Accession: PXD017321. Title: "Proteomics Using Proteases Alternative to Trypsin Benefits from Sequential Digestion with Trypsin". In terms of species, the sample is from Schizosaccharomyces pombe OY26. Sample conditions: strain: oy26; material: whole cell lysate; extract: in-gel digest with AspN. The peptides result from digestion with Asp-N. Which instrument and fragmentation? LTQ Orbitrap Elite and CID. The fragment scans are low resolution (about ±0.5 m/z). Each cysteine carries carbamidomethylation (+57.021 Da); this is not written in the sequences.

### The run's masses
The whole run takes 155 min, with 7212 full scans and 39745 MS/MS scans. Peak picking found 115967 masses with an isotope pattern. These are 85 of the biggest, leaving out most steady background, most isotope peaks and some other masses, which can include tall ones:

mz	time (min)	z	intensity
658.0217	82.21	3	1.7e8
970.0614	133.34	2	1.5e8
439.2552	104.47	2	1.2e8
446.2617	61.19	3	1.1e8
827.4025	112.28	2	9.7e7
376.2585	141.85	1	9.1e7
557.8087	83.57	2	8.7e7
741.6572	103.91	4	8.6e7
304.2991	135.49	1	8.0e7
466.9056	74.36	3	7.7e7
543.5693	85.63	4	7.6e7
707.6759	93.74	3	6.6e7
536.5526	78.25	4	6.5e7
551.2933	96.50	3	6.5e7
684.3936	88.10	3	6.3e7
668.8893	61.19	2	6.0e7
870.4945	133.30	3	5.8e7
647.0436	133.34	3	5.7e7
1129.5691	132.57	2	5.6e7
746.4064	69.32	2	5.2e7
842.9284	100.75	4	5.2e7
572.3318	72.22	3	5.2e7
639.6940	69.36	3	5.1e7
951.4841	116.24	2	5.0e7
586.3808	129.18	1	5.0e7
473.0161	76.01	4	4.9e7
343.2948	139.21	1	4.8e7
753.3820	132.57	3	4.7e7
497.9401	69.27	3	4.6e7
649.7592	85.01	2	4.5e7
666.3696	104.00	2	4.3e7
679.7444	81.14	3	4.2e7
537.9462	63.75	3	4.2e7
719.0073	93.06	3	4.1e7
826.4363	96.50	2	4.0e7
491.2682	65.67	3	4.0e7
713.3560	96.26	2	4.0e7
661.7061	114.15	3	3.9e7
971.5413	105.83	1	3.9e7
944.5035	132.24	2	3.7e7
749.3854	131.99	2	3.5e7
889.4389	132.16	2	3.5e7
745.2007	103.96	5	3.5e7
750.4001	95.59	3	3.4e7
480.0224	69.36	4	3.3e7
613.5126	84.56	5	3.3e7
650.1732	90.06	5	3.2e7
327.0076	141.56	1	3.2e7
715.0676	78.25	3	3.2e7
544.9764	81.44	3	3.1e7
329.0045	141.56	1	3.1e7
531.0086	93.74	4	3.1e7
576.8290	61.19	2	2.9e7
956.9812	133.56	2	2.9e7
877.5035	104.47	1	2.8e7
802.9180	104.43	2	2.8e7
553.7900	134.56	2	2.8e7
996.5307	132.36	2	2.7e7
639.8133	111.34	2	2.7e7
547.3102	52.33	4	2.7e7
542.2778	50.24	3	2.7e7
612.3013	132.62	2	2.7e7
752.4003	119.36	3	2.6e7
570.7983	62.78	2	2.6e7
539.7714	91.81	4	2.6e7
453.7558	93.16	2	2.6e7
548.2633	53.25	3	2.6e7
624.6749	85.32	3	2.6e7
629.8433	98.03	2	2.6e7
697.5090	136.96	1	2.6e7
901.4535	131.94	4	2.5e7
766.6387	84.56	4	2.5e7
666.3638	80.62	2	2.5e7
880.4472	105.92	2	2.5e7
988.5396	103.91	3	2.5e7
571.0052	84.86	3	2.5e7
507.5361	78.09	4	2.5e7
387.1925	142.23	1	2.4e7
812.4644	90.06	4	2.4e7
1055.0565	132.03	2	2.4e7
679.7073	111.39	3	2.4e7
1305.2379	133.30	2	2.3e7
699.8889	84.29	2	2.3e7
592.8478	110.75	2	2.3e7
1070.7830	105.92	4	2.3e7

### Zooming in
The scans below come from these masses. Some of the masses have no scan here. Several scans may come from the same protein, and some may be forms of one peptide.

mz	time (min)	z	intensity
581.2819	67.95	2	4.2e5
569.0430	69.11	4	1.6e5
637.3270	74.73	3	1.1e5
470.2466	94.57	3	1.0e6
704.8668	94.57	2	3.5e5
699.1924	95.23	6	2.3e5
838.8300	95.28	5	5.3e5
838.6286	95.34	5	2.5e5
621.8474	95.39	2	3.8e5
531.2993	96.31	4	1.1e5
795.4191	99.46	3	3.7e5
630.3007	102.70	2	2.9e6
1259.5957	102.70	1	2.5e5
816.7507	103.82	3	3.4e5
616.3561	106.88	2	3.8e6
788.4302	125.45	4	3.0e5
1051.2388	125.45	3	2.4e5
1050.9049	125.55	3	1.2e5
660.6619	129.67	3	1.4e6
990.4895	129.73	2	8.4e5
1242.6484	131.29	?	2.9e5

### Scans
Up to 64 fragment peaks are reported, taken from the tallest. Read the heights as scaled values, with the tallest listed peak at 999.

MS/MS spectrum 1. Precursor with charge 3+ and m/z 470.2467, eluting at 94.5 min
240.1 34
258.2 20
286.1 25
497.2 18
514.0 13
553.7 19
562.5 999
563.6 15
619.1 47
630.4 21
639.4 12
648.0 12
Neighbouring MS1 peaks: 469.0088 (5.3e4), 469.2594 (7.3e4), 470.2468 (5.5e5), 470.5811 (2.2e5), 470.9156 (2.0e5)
Fragment assignments:
- y9²⁺, 562.5
- y10²⁺, 619.1
- b3, 286.1
- b11-H2O²⁺, 630.4
- a3, 258.2
ID: DGIPHVEMRLEL 90%
From: UPF0039 protein C11D3.02c (SPAC11D3.02c, Q10081)

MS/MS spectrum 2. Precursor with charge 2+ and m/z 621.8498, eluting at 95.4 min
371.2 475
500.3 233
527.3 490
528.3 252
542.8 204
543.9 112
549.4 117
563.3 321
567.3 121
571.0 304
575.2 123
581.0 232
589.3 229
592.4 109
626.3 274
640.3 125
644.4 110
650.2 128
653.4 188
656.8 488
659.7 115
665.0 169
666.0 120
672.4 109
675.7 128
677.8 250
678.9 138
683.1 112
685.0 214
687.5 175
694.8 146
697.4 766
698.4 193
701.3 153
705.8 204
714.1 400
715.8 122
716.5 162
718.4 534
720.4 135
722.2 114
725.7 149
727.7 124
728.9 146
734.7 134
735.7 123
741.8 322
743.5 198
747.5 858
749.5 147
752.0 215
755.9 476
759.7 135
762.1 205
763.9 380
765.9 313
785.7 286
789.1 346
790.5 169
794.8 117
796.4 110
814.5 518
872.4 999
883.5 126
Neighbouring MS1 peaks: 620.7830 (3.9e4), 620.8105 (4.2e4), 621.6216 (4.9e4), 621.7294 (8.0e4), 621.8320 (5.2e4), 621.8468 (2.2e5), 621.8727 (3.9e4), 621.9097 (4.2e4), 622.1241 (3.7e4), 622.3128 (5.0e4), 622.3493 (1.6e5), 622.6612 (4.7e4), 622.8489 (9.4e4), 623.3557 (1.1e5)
Fragment assignments:
- b8, 872.4
- y7, 697.4
- y5, 527.3
- y4, 371.2
- b11²⁺, 563.3
- y6, 626.3
- y7 isotope, 698.4
- y9, 883.5
ID: DIMSVAVRPGVV 99%
From: Uncharacterized oxidoreductase C30D10.05c (SPBC30D10.05c, O14351)

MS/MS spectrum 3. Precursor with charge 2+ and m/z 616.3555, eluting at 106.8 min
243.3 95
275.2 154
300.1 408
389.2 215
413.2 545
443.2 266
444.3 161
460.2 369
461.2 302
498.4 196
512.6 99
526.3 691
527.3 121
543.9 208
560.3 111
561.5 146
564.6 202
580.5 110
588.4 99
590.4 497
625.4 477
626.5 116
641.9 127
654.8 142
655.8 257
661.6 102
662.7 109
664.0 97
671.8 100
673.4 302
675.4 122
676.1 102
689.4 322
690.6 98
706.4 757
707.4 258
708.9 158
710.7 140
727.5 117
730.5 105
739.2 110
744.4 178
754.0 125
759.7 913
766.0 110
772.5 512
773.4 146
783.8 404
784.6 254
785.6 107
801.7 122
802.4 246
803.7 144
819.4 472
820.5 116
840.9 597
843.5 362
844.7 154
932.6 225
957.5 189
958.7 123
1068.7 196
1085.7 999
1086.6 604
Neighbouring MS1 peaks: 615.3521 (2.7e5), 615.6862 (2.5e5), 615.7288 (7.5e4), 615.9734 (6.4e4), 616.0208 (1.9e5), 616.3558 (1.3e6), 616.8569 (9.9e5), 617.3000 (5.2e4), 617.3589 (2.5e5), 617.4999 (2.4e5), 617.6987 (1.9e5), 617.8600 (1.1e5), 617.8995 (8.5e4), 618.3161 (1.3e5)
Fragment assignments:
- b10, 1085.7
- y6, 706.4
- b5, 526.3
- b10 isotope, 1086.6
- b4, 413.2
- b7, 772.5
- b6, 625.4
- y7, 819.4
- b3, 300.1
- y4, 460.2
- b8, 843.5
- y4-NH3, 443.2
- y6 isotope, 707.4
- y7-NH3, 802.4
- y8, 932.6
- y3, 389.2
- b10-NH3, 1068.7
- b9, 957.5
- a7, 744.4
- y2, 275.2
- b7 isotope, 773.4
- b9 isotope, 958.7
- b5 isotope, 527.3
- b6 isotope, 626.5
- y7 isotope, 820.5
ID: DALLLVFANKQ 99%
From: ADP-ribosylation factor 1 (arf1, P36579)

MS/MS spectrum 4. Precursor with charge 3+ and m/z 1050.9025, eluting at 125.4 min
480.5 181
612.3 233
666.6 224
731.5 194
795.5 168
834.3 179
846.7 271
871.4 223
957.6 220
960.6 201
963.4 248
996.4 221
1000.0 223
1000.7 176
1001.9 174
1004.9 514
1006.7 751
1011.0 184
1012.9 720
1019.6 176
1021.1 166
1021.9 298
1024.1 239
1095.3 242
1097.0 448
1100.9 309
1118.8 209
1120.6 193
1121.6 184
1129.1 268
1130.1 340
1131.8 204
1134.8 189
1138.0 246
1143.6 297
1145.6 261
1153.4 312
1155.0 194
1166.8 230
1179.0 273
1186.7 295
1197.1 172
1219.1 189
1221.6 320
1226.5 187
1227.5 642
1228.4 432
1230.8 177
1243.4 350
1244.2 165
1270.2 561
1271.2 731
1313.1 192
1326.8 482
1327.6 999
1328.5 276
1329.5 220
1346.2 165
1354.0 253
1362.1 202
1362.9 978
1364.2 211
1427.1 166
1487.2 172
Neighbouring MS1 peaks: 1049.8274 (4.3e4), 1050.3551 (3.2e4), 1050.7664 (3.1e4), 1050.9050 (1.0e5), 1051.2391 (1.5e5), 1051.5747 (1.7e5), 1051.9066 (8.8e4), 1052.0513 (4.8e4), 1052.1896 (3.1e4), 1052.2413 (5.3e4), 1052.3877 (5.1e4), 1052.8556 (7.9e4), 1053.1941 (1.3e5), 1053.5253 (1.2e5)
Fragment assignments:
- y11, 1327.6
- y27³⁺, 1012.9
- y22²⁺, 1270.2
- y17²⁺, 1004.9
- y23²⁺, 1326.8
- y19²⁺, 1097.0
- b23²⁺, 1243.4
- y20²⁺, 1153.4
- b11, 1143.6
- y11 isotope, 1328.5
- b22²⁺, 1179.0
- b21²⁺, 1129.1
- b18²⁺, 963.4
- b6, 612.3
- y24²⁺, 1362.1
- y19³⁺, 731.5
- y10, 1226.5
- b9²⁺ or y4, 480.5
- y6, 795.5
ID: DIAKALSFLALNNNPKLTGQFVEWKSFV 90%
From: Uncharacterized oxidoreductase C30D10.05c (SPBC30D10.05c, O14351)

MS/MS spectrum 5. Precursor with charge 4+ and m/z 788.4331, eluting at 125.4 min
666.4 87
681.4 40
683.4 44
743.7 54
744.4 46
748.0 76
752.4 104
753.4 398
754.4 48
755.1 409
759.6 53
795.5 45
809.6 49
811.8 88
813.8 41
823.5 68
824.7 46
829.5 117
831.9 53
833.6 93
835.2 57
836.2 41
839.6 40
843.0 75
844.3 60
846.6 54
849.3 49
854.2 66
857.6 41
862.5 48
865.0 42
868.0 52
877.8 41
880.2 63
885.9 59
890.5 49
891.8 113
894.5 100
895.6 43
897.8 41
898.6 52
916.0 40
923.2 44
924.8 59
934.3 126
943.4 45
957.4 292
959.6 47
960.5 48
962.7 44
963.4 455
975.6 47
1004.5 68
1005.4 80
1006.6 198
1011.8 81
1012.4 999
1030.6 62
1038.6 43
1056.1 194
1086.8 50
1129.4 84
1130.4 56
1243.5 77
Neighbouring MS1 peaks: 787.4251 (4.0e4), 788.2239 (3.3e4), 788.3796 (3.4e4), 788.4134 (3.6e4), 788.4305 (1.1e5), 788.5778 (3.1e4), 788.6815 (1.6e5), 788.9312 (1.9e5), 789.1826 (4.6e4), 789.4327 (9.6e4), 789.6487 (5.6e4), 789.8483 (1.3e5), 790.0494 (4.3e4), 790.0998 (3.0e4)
The same neutral mass as scan 4, at another charge and at about the same time. The peaks in common include scan 4's b18²⁺, b21²⁺ and y6.
Fragment assignments:
- b18²⁺, 963.4
- b21³⁺, 753.4
- b8-NH3 or b23³⁺, 829.5
- y7, 894.5
- y14²⁺, 833.6
- y5, 666.4
- b21²⁺, 1129.4
- b10, 1030.6
- b8, 846.6
- b9, 959.6
- y6, 795.5
- y7 isotope, 895.6
ID: DIAKALSFLALNNNPKLTGQFVEWKSFV 90%
From: Uncharacterized oxidoreductase C30D10.05c (SPBC30D10.05c, O14351)

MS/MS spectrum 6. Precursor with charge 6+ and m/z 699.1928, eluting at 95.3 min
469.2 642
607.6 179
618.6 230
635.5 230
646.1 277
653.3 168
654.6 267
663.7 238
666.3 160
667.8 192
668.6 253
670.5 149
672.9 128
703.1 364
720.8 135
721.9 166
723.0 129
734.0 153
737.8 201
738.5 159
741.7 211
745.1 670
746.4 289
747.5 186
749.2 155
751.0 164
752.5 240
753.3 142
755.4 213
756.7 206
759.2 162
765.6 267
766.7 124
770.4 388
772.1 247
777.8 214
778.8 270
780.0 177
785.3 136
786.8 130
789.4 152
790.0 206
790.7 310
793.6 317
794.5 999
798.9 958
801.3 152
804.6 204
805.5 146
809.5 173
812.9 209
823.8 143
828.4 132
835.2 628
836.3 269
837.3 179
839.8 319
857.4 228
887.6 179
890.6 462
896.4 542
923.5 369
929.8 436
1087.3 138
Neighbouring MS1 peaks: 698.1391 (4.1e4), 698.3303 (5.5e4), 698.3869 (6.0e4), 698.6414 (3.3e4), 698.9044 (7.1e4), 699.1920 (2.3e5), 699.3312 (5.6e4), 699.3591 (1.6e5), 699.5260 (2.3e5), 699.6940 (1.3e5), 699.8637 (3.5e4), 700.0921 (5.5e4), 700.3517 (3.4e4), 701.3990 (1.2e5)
Fragment assignments:
- b14²⁺, 794.5
- b24³⁺, 896.4
- y5, 646.1
- b15²⁺, 887.6
- y6, 759.2
- b13²⁺, 720.8
ID: DSSKAIYAYNTPEFWRQIKTAGSAVPANSLYLQKAYH with an M+1 precursor 90%
From: Probable mannose-1-phosphate guanyltransferase (SPBC13G1.02, O60064)

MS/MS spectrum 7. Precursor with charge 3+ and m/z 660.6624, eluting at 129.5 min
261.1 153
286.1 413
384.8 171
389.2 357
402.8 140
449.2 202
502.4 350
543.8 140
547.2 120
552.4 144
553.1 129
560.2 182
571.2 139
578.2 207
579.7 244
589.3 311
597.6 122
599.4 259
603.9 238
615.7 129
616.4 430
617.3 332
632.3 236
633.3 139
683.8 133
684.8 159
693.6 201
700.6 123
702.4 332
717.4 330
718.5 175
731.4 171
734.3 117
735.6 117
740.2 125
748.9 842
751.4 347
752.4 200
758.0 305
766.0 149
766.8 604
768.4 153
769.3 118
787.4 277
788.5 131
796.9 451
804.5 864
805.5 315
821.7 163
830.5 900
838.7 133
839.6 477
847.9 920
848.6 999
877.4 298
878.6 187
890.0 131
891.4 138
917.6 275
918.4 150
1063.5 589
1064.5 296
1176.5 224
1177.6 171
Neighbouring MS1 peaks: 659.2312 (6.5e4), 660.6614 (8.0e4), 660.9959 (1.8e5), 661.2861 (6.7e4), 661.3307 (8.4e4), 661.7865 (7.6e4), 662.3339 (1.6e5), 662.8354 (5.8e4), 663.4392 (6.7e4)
Fragment assignments:
- y14²⁺, 847.9
- y7, 804.5
- y13²⁺, 766.8
- b9, 1063.5
- b14²⁺, 796.9
- y5, 616.4
- b3, 286.1
- y3, 389.2
- y4, 502.4
- y12²⁺, 702.4
- y6, 717.4
- y7 isotope, 805.5
- b10²⁺, 589.3
- b8, 877.4
- b9 isotope, 1064.5
- y7-NH3 or b14-H2O²⁺, 787.4
- y8, 917.6
- b11²⁺, 632.3
- b10, 1176.5
- b5, 578.2
- b4, 449.2
- b8 isotope, 878.6
- y6 isotope, 718.5
- b10 isotope, 1177.6
- y2, 261.1
- y8 isotope, 918.4
- y9²⁺, 552.4
- y7²⁺, 402.8
ID: DGLYEGLEWLSTNLKNQ 99%
From: ADP-ribosylation factor 1 (arf1, P36579)

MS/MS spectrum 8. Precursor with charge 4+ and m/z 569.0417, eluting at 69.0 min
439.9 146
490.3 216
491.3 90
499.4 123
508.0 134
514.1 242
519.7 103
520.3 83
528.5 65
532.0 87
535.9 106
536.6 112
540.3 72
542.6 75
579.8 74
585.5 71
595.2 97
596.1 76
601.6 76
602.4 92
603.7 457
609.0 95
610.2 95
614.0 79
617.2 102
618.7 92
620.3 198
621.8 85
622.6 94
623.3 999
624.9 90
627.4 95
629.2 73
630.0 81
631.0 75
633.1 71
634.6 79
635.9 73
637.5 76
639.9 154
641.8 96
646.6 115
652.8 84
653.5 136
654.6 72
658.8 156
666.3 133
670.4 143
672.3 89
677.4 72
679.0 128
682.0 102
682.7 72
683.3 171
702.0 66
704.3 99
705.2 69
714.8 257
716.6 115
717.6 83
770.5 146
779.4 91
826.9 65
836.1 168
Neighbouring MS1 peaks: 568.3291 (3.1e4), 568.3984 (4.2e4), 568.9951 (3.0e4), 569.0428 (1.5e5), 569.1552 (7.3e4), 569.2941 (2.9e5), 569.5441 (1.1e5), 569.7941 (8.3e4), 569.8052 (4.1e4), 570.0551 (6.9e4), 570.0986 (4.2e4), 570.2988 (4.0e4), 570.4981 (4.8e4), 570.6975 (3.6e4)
Fragment assignments:
- y5, 603.7
- y4, 490.3
- b15²⁺, 836.1
- y6, 716.6
- y4 isotope, 491.3
- y5-H2O, 585.5
ID: DSRHSKNEGFPNTSLITEKL 80%
From: Eukaryotic translation initiation factor 4E-2 (tif452, O74743), if the peptide is right

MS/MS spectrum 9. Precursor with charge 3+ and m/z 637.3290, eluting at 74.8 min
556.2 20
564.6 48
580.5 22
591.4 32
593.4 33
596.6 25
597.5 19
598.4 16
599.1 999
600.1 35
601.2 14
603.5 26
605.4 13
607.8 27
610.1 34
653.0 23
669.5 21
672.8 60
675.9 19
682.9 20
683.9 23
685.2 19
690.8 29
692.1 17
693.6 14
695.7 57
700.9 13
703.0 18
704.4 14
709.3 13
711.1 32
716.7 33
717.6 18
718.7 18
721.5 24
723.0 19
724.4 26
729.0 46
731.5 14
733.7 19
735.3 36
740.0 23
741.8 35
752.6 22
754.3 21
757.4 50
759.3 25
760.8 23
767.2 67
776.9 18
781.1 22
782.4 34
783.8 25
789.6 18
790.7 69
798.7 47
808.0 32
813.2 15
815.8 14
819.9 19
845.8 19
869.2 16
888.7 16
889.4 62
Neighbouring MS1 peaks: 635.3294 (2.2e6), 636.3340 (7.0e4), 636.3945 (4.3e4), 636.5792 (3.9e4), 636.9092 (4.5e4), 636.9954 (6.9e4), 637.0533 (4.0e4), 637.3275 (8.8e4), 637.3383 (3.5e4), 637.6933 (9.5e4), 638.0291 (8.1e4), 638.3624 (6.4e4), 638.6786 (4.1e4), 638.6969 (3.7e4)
Fragment assignments:
- y14³⁺, 599.1
- b6, 782.4
ID: DRHFLLPSNRLYTYN with an M+1 precursor 35%; else DRHFLLPSN(+0.98)RLYTYN 25%
Deamidation and a 13C precursor both add about 1 Da.
From: Pre-mRNA-splicing factor cwf11 (cwf11, O94508), if the peptide is right

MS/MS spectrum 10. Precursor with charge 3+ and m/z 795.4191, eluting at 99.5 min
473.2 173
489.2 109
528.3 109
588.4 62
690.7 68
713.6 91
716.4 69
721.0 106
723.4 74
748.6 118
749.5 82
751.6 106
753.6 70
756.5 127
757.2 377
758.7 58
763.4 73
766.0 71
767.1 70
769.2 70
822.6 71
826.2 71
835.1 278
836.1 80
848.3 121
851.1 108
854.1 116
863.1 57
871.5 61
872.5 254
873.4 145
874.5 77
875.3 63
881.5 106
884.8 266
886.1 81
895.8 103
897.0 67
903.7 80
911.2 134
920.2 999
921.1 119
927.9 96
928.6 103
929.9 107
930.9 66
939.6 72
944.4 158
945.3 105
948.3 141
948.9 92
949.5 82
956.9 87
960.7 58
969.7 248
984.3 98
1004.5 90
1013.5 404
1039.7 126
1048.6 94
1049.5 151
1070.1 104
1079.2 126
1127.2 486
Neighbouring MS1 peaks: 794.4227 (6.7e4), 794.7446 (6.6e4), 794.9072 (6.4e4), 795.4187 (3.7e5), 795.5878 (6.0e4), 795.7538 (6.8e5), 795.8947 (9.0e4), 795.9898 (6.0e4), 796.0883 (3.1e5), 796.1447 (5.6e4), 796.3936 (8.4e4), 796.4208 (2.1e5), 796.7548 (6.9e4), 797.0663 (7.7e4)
Fragment assignments:
- y17²⁺, 920.2
- y19²⁺, 1013.5
- y14²⁺ or y21³⁺, 757.2
- y15²⁺ or b16²⁺, 835.1
- y16²⁺, 884.8
- b8, 872.5
- y18²⁺ or b9, 969.7
- y8, 944.4
- b8 isotope, 873.4
- b20-H2O²⁺, 1039.7
- b5-H2O, 528.3
- y4, 489.2
- b14²⁺, 721.0
- y8 isotope, 945.3
- b20²⁺, 1048.6
- b18-H2O²⁺, 939.6
- y5, 588.4
- y18-H2O²⁺, 960.7
ID: DIMSVAVRPGVVDTPMQVSIRN 99%
From: Uncharacterized oxidoreductase C30D10.05c (SPBC30D10.05c, O14351)

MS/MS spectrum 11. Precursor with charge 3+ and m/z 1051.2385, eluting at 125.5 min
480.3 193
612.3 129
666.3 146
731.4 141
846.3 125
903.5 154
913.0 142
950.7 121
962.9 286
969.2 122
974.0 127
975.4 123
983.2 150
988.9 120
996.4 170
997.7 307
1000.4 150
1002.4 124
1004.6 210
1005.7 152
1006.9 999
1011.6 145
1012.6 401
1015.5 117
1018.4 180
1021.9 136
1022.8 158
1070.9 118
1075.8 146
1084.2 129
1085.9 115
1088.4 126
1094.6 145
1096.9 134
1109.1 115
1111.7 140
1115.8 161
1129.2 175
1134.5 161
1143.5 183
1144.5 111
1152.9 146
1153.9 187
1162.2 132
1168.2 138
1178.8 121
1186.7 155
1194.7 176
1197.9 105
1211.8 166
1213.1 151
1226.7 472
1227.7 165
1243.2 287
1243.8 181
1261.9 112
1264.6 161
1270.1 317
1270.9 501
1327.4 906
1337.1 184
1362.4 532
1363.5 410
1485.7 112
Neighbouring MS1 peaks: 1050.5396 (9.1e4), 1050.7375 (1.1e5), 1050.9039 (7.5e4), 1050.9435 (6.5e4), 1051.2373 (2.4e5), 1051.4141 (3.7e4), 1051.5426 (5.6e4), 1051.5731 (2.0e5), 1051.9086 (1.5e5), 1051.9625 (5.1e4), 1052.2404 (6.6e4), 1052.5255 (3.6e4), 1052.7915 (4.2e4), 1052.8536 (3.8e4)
Fragment assignments:
- y24²⁺, 1362.4
- y10 or y21²⁺, 1226.7
- y27³⁺ or b10-H2O, 1012.6
- y22²⁺, 1270.1
- b23²⁺, 1243.2
- b18²⁺ or b26³⁺, 962.9
- y17²⁺, 1004.6
- y4, 480.3
- b11, 1143.5
- b21²⁺, 1129.2
- y5, 666.3
- y19²⁺, 1096.9
- b6, 612.3
- b8, 846.3
- b22²⁺, 1178.8
- b14, 1485.7
- b11 isotope, 1144.5
ID: DIAKALSFLALNNNPKLTGQFVEWKSFV with an M+1 precursor 90%
From: Uncharacterized oxidoreductase C30D10.05c (SPBC30D10.05c, O14351)

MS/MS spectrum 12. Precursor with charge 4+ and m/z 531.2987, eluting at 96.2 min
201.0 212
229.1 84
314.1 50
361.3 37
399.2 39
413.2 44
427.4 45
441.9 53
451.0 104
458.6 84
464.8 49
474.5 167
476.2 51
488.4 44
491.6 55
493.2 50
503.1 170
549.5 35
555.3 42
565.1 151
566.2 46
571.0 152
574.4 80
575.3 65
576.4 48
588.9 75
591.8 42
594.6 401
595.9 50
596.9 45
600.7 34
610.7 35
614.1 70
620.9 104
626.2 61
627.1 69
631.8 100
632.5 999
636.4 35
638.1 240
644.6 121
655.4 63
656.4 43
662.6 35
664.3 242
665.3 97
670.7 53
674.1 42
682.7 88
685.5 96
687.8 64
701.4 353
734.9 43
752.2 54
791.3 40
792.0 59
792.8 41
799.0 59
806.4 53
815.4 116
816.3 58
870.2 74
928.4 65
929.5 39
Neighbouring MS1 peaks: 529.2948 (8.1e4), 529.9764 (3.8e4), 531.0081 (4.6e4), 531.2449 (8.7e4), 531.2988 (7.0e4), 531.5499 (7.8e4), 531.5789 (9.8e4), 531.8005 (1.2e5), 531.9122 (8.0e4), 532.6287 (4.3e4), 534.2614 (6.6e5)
Fragment assignments:
- y16³⁺, 632.5
- y15³⁺, 594.6
- a2, 201.0
- y14³⁺ or b15³⁺, 571.0
- b2, 229.1
- y5, 655.4
- b14²⁺, 799.0
- y9²⁺, 549.5
- b6-H2O, 636.4
ID: DLLAKINEKIESLELEKH 99%
From: Structural maintenance of chromosomes protein 1 (psm1, O94383)

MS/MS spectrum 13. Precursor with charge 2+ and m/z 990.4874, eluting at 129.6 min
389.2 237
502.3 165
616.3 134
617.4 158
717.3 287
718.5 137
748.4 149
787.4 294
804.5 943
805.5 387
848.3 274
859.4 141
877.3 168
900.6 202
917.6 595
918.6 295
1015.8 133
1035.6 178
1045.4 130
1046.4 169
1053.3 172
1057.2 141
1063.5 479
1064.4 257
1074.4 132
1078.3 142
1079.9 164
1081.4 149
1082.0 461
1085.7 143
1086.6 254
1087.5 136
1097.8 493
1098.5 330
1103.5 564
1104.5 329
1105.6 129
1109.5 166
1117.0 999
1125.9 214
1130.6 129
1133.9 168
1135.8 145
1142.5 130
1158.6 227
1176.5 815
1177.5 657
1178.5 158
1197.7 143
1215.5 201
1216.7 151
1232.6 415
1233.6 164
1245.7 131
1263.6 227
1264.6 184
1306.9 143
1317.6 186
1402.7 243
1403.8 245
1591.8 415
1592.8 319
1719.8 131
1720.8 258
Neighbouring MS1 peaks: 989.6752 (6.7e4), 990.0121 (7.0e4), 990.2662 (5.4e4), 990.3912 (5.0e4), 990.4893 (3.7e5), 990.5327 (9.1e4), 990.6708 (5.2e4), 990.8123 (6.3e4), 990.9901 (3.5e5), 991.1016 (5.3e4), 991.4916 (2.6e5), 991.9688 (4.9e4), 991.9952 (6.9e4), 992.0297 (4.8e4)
Same neutral mass as scan 7, at another charge and at about the same time. Recurring here: that scan's b9, b10, y3, y4, y5, y6, y7 and y8.
Fragment assignments:
- y7, 804.5
- b10, 1176.5
- b10 isotope, 1177.5
- y8, 917.6
- y9, 1103.5
- b9, 1063.5
- b14, 1591.8
- y10, 1232.6
- y7 isotope, 805.5
- y9 isotope, 1104.5
- b14 isotope, 1592.8
- y8 isotope, 918.6
- y7-NH3, 787.4
- y6, 717.3
- b9 isotope, 1064.4
- y9-NH3, 1086.6
- y12 isotope, 1403.8
- y12, 1402.7
- y3, 389.2
- b10-H2O, 1158.6
- b11, 1263.6
- b11 isotope, 1264.6
- b8, 877.3
- y4, 502.3
- y10 isotope, 1233.6
- b7, 748.4
- b8-H2O, 859.4
- y6 isotope, 718.5
- y9-NH3 isotope, 1087.5
- y5, 616.3
- b15, 1719.8
- b9-H2O, 1045.4
ID: DGLYEGLEWLSTNLKNQ 99%
From: ADP-ribosylation factor 1 (arf1, P36579)

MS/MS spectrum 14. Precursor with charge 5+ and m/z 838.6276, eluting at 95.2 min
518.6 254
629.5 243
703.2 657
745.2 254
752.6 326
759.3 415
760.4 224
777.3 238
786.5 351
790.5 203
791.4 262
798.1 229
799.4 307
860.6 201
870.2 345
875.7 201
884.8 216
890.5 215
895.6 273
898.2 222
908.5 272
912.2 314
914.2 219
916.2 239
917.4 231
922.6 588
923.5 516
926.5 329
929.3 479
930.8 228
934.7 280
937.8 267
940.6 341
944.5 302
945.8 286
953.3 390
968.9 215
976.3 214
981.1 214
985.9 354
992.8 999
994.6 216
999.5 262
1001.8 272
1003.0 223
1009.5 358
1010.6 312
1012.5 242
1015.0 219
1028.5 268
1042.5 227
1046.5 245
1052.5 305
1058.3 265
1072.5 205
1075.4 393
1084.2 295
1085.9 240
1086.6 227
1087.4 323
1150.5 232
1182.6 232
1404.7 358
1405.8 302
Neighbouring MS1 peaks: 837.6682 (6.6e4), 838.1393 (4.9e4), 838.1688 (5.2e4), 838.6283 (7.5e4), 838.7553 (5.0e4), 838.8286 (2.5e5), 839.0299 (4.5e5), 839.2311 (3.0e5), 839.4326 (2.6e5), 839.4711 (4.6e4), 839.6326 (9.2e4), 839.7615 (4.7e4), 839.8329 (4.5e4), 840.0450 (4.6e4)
Fragment assignments:
- y26³⁺, 992.8
- y7, 922.6
- b25³⁺, 929.3
- y6, 759.3
- y12, 1404.7
- y13²⁺, 752.6
- b29³⁺, 1052.5
- y12 isotope, 1405.8
- y17²⁺, 895.6
- b9, 999.5
- b19²⁺, 1150.5
- y6 isotope, 760.4
ID: DSSKAIYAYNTPEFWRQIKTAGSAVPANSLYLQKAYH 90%
From: Probable mannose-1-phosphate guanyltransferase (SPBC13G1.02, O60064)

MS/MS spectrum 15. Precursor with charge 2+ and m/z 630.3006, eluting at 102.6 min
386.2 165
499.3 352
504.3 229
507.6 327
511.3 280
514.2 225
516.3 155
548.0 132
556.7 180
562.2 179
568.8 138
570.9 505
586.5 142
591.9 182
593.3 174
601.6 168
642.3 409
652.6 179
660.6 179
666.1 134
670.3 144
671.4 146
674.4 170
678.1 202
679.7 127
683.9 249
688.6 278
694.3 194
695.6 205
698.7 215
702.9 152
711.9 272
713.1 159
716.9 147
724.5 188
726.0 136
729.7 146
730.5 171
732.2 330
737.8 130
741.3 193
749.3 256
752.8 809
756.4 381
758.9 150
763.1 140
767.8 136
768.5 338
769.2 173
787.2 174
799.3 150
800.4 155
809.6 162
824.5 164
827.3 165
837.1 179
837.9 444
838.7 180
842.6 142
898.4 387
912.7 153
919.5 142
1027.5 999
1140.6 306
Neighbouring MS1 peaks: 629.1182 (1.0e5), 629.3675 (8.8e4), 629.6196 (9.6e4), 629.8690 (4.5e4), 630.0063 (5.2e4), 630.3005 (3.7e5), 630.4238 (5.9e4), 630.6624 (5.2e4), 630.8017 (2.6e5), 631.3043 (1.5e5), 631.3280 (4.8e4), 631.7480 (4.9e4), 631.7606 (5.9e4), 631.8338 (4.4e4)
Fragment assignments:
- b10, 1027.5
- b6, 642.3
- b9, 898.4
- b7, 756.4
- b11, 1140.6
- b5, 511.3
- y7, 749.3
- y5, 504.3
- b8, 827.3
ID: DLPNAMNAAEIT 99%
From: ADP-ribosylation factor 1 (arf1, P36579)

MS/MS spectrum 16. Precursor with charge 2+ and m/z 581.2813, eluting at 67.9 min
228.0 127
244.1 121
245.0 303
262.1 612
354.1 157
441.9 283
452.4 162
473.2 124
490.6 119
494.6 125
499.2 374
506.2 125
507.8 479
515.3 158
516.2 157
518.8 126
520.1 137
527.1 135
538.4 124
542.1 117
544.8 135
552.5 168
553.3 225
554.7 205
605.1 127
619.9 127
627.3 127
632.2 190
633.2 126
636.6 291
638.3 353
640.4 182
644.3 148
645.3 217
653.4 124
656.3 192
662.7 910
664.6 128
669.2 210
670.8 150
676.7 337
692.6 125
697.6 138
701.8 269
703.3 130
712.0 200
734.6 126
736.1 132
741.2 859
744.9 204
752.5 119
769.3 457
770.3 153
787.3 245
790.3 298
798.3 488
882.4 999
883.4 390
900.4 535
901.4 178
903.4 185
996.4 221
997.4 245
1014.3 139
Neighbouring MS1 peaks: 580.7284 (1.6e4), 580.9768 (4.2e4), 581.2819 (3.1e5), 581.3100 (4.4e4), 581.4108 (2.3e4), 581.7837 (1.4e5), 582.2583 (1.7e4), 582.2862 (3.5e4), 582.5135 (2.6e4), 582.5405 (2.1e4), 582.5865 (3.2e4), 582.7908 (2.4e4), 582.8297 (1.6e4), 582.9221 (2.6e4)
Fragment assignments:
- b7-H2O, 882.4
- y2, 262.1
- b7, 900.4
- b8²⁺ or y8-H2O²⁺, 507.8
- b6-H2O, 769.3
- b7-H2O isotope, 883.4
- b5-H2O, 638.3
- y2-NH3, 245.0
- y6, 790.3
- b6, 787.3
- b8-NH3, 997.4
- b8-H2O, 996.4
- y5-NH3, 645.3
- b5, 656.3
- y7, 903.4
- b7 isotope, 901.4
- y7²⁺, 452.4
- b3-H2O, 354.1
- y5-H2O, 644.3
- b8, 1014.3
- y4, 506.2
- y2-H2O, 244.1
ID: EELQRMLNE 99%
From: ADP-ribosylation factor 1 (arf1, P36579)

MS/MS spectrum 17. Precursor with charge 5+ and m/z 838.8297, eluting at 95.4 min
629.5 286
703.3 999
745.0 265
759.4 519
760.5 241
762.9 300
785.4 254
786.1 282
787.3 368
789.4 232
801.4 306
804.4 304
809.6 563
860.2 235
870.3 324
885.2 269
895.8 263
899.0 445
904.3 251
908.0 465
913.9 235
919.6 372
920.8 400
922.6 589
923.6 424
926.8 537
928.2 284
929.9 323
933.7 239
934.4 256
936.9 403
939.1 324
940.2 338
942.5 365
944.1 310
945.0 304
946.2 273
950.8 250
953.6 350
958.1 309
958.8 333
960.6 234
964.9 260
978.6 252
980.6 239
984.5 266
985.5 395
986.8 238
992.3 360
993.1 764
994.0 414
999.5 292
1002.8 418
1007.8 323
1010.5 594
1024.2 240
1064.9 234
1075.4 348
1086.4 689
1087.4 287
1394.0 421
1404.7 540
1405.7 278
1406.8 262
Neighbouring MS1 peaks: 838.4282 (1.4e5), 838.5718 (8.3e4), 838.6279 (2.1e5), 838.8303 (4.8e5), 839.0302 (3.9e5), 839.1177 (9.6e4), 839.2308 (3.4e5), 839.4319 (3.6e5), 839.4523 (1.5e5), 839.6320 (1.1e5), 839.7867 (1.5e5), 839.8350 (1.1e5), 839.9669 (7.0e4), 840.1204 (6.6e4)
Fragment assignments:
- b18²⁺, 1086.4
- y19²⁺, 1010.5
- y7, 922.6
- y12, 1404.7
- y6, 759.4
- y7 isotope, 923.6
- b27³⁺, 985.5
- b9, 999.5
- y12 isotope, 1405.7
- y6 isotope, 760.5
- y16²⁺, 860.2
- y25³⁺, 960.6
ID: DSSKAIYAYNTPEFWRQIKTAGSAVPANSLYLQKAYH with an M+1 precursor 85%
From: Probable mannose-1-phosphate guanyltransferase (SPBC13G1.02, O60064)

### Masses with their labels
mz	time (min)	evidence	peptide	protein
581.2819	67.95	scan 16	EELQRMLNE	arf1
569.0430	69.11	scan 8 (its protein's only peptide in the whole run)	DSRHSKNEGFPNTSLITEKL (uncertain)	tif452, if the peptide is right (rests on one peptide)
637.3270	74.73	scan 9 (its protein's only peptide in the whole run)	DRHFLLPSNRLYTYN with an M+1 precursor (only a guess)	cwf11, if the peptide is right (rests on one peptide)
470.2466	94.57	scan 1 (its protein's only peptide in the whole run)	DGIPHVEMRLEL	SPAC11D3.02c (rests on one peptide)
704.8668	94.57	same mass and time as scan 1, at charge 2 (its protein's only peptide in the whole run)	DGIPHVEMRLEL	SPAC11D3.02c (rests on one peptide)
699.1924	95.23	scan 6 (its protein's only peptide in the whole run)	DSSKAIYAYNTPEFWRQIKTAGSAVPANSLYLQKAYH with an M+1 precursor	SPBC13G1.02 (rests on one peptide)
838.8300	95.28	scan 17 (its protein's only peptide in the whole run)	DSSKAIYAYNTPEFWRQIKTAGSAVPANSLYLQKAYH with an M+1 precursor	SPBC13G1.02 (rests on one peptide)
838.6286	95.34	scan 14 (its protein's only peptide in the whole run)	DSSKAIYAYNTPEFWRQIKTAGSAVPANSLYLQKAYH	SPBC13G1.02 (rests on one peptide)
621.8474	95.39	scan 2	DIMSVAVRPGVV	SPBC30D10.05c
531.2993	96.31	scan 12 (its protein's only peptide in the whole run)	DLLAKINEKIESLELEKH	psm1 (rests on one peptide)
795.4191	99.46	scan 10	DIMSVAVRPGVVDTPMQVSIRN	SPBC30D10.05c
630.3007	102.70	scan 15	DLPNAMNAAEIT	arf1
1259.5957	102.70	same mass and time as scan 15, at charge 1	DLPNAMNAAEIT	arf1
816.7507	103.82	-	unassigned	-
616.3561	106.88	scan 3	DALLLVFANKQ	arf1
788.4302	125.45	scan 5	DIAKALSFLALNNNPKLTGQFVEWKSFV	SPBC30D10.05c
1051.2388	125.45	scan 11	DIAKALSFLALNNNPKLTGQFVEWKSFV with an M+1 precursor	SPBC30D10.05c
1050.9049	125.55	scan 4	DIAKALSFLALNNNPKLTGQFVEWKSFV	SPBC30D10.05c
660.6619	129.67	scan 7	DGLYEGLEWLSTNLKNQ	arf1
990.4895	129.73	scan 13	DGLYEGLEWLSTNLKNQ	arf1
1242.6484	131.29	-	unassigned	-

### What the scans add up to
- Scans 2, 4, 5, 10 and 11: 3 peptides of Uncharacterized oxidoreductase C30D10.05c (SPBC30D10.05c, O14351). These scans cover residues 170-191 and 220-247 of its 247 residues.
- Scans 3, 7, 13, 15 and 16: 4 peptides of ADP-ribosylation factor 1 (arf1, P36579). These scans cover residues 105-113, 118-140 and 164-180 of its 180 residues.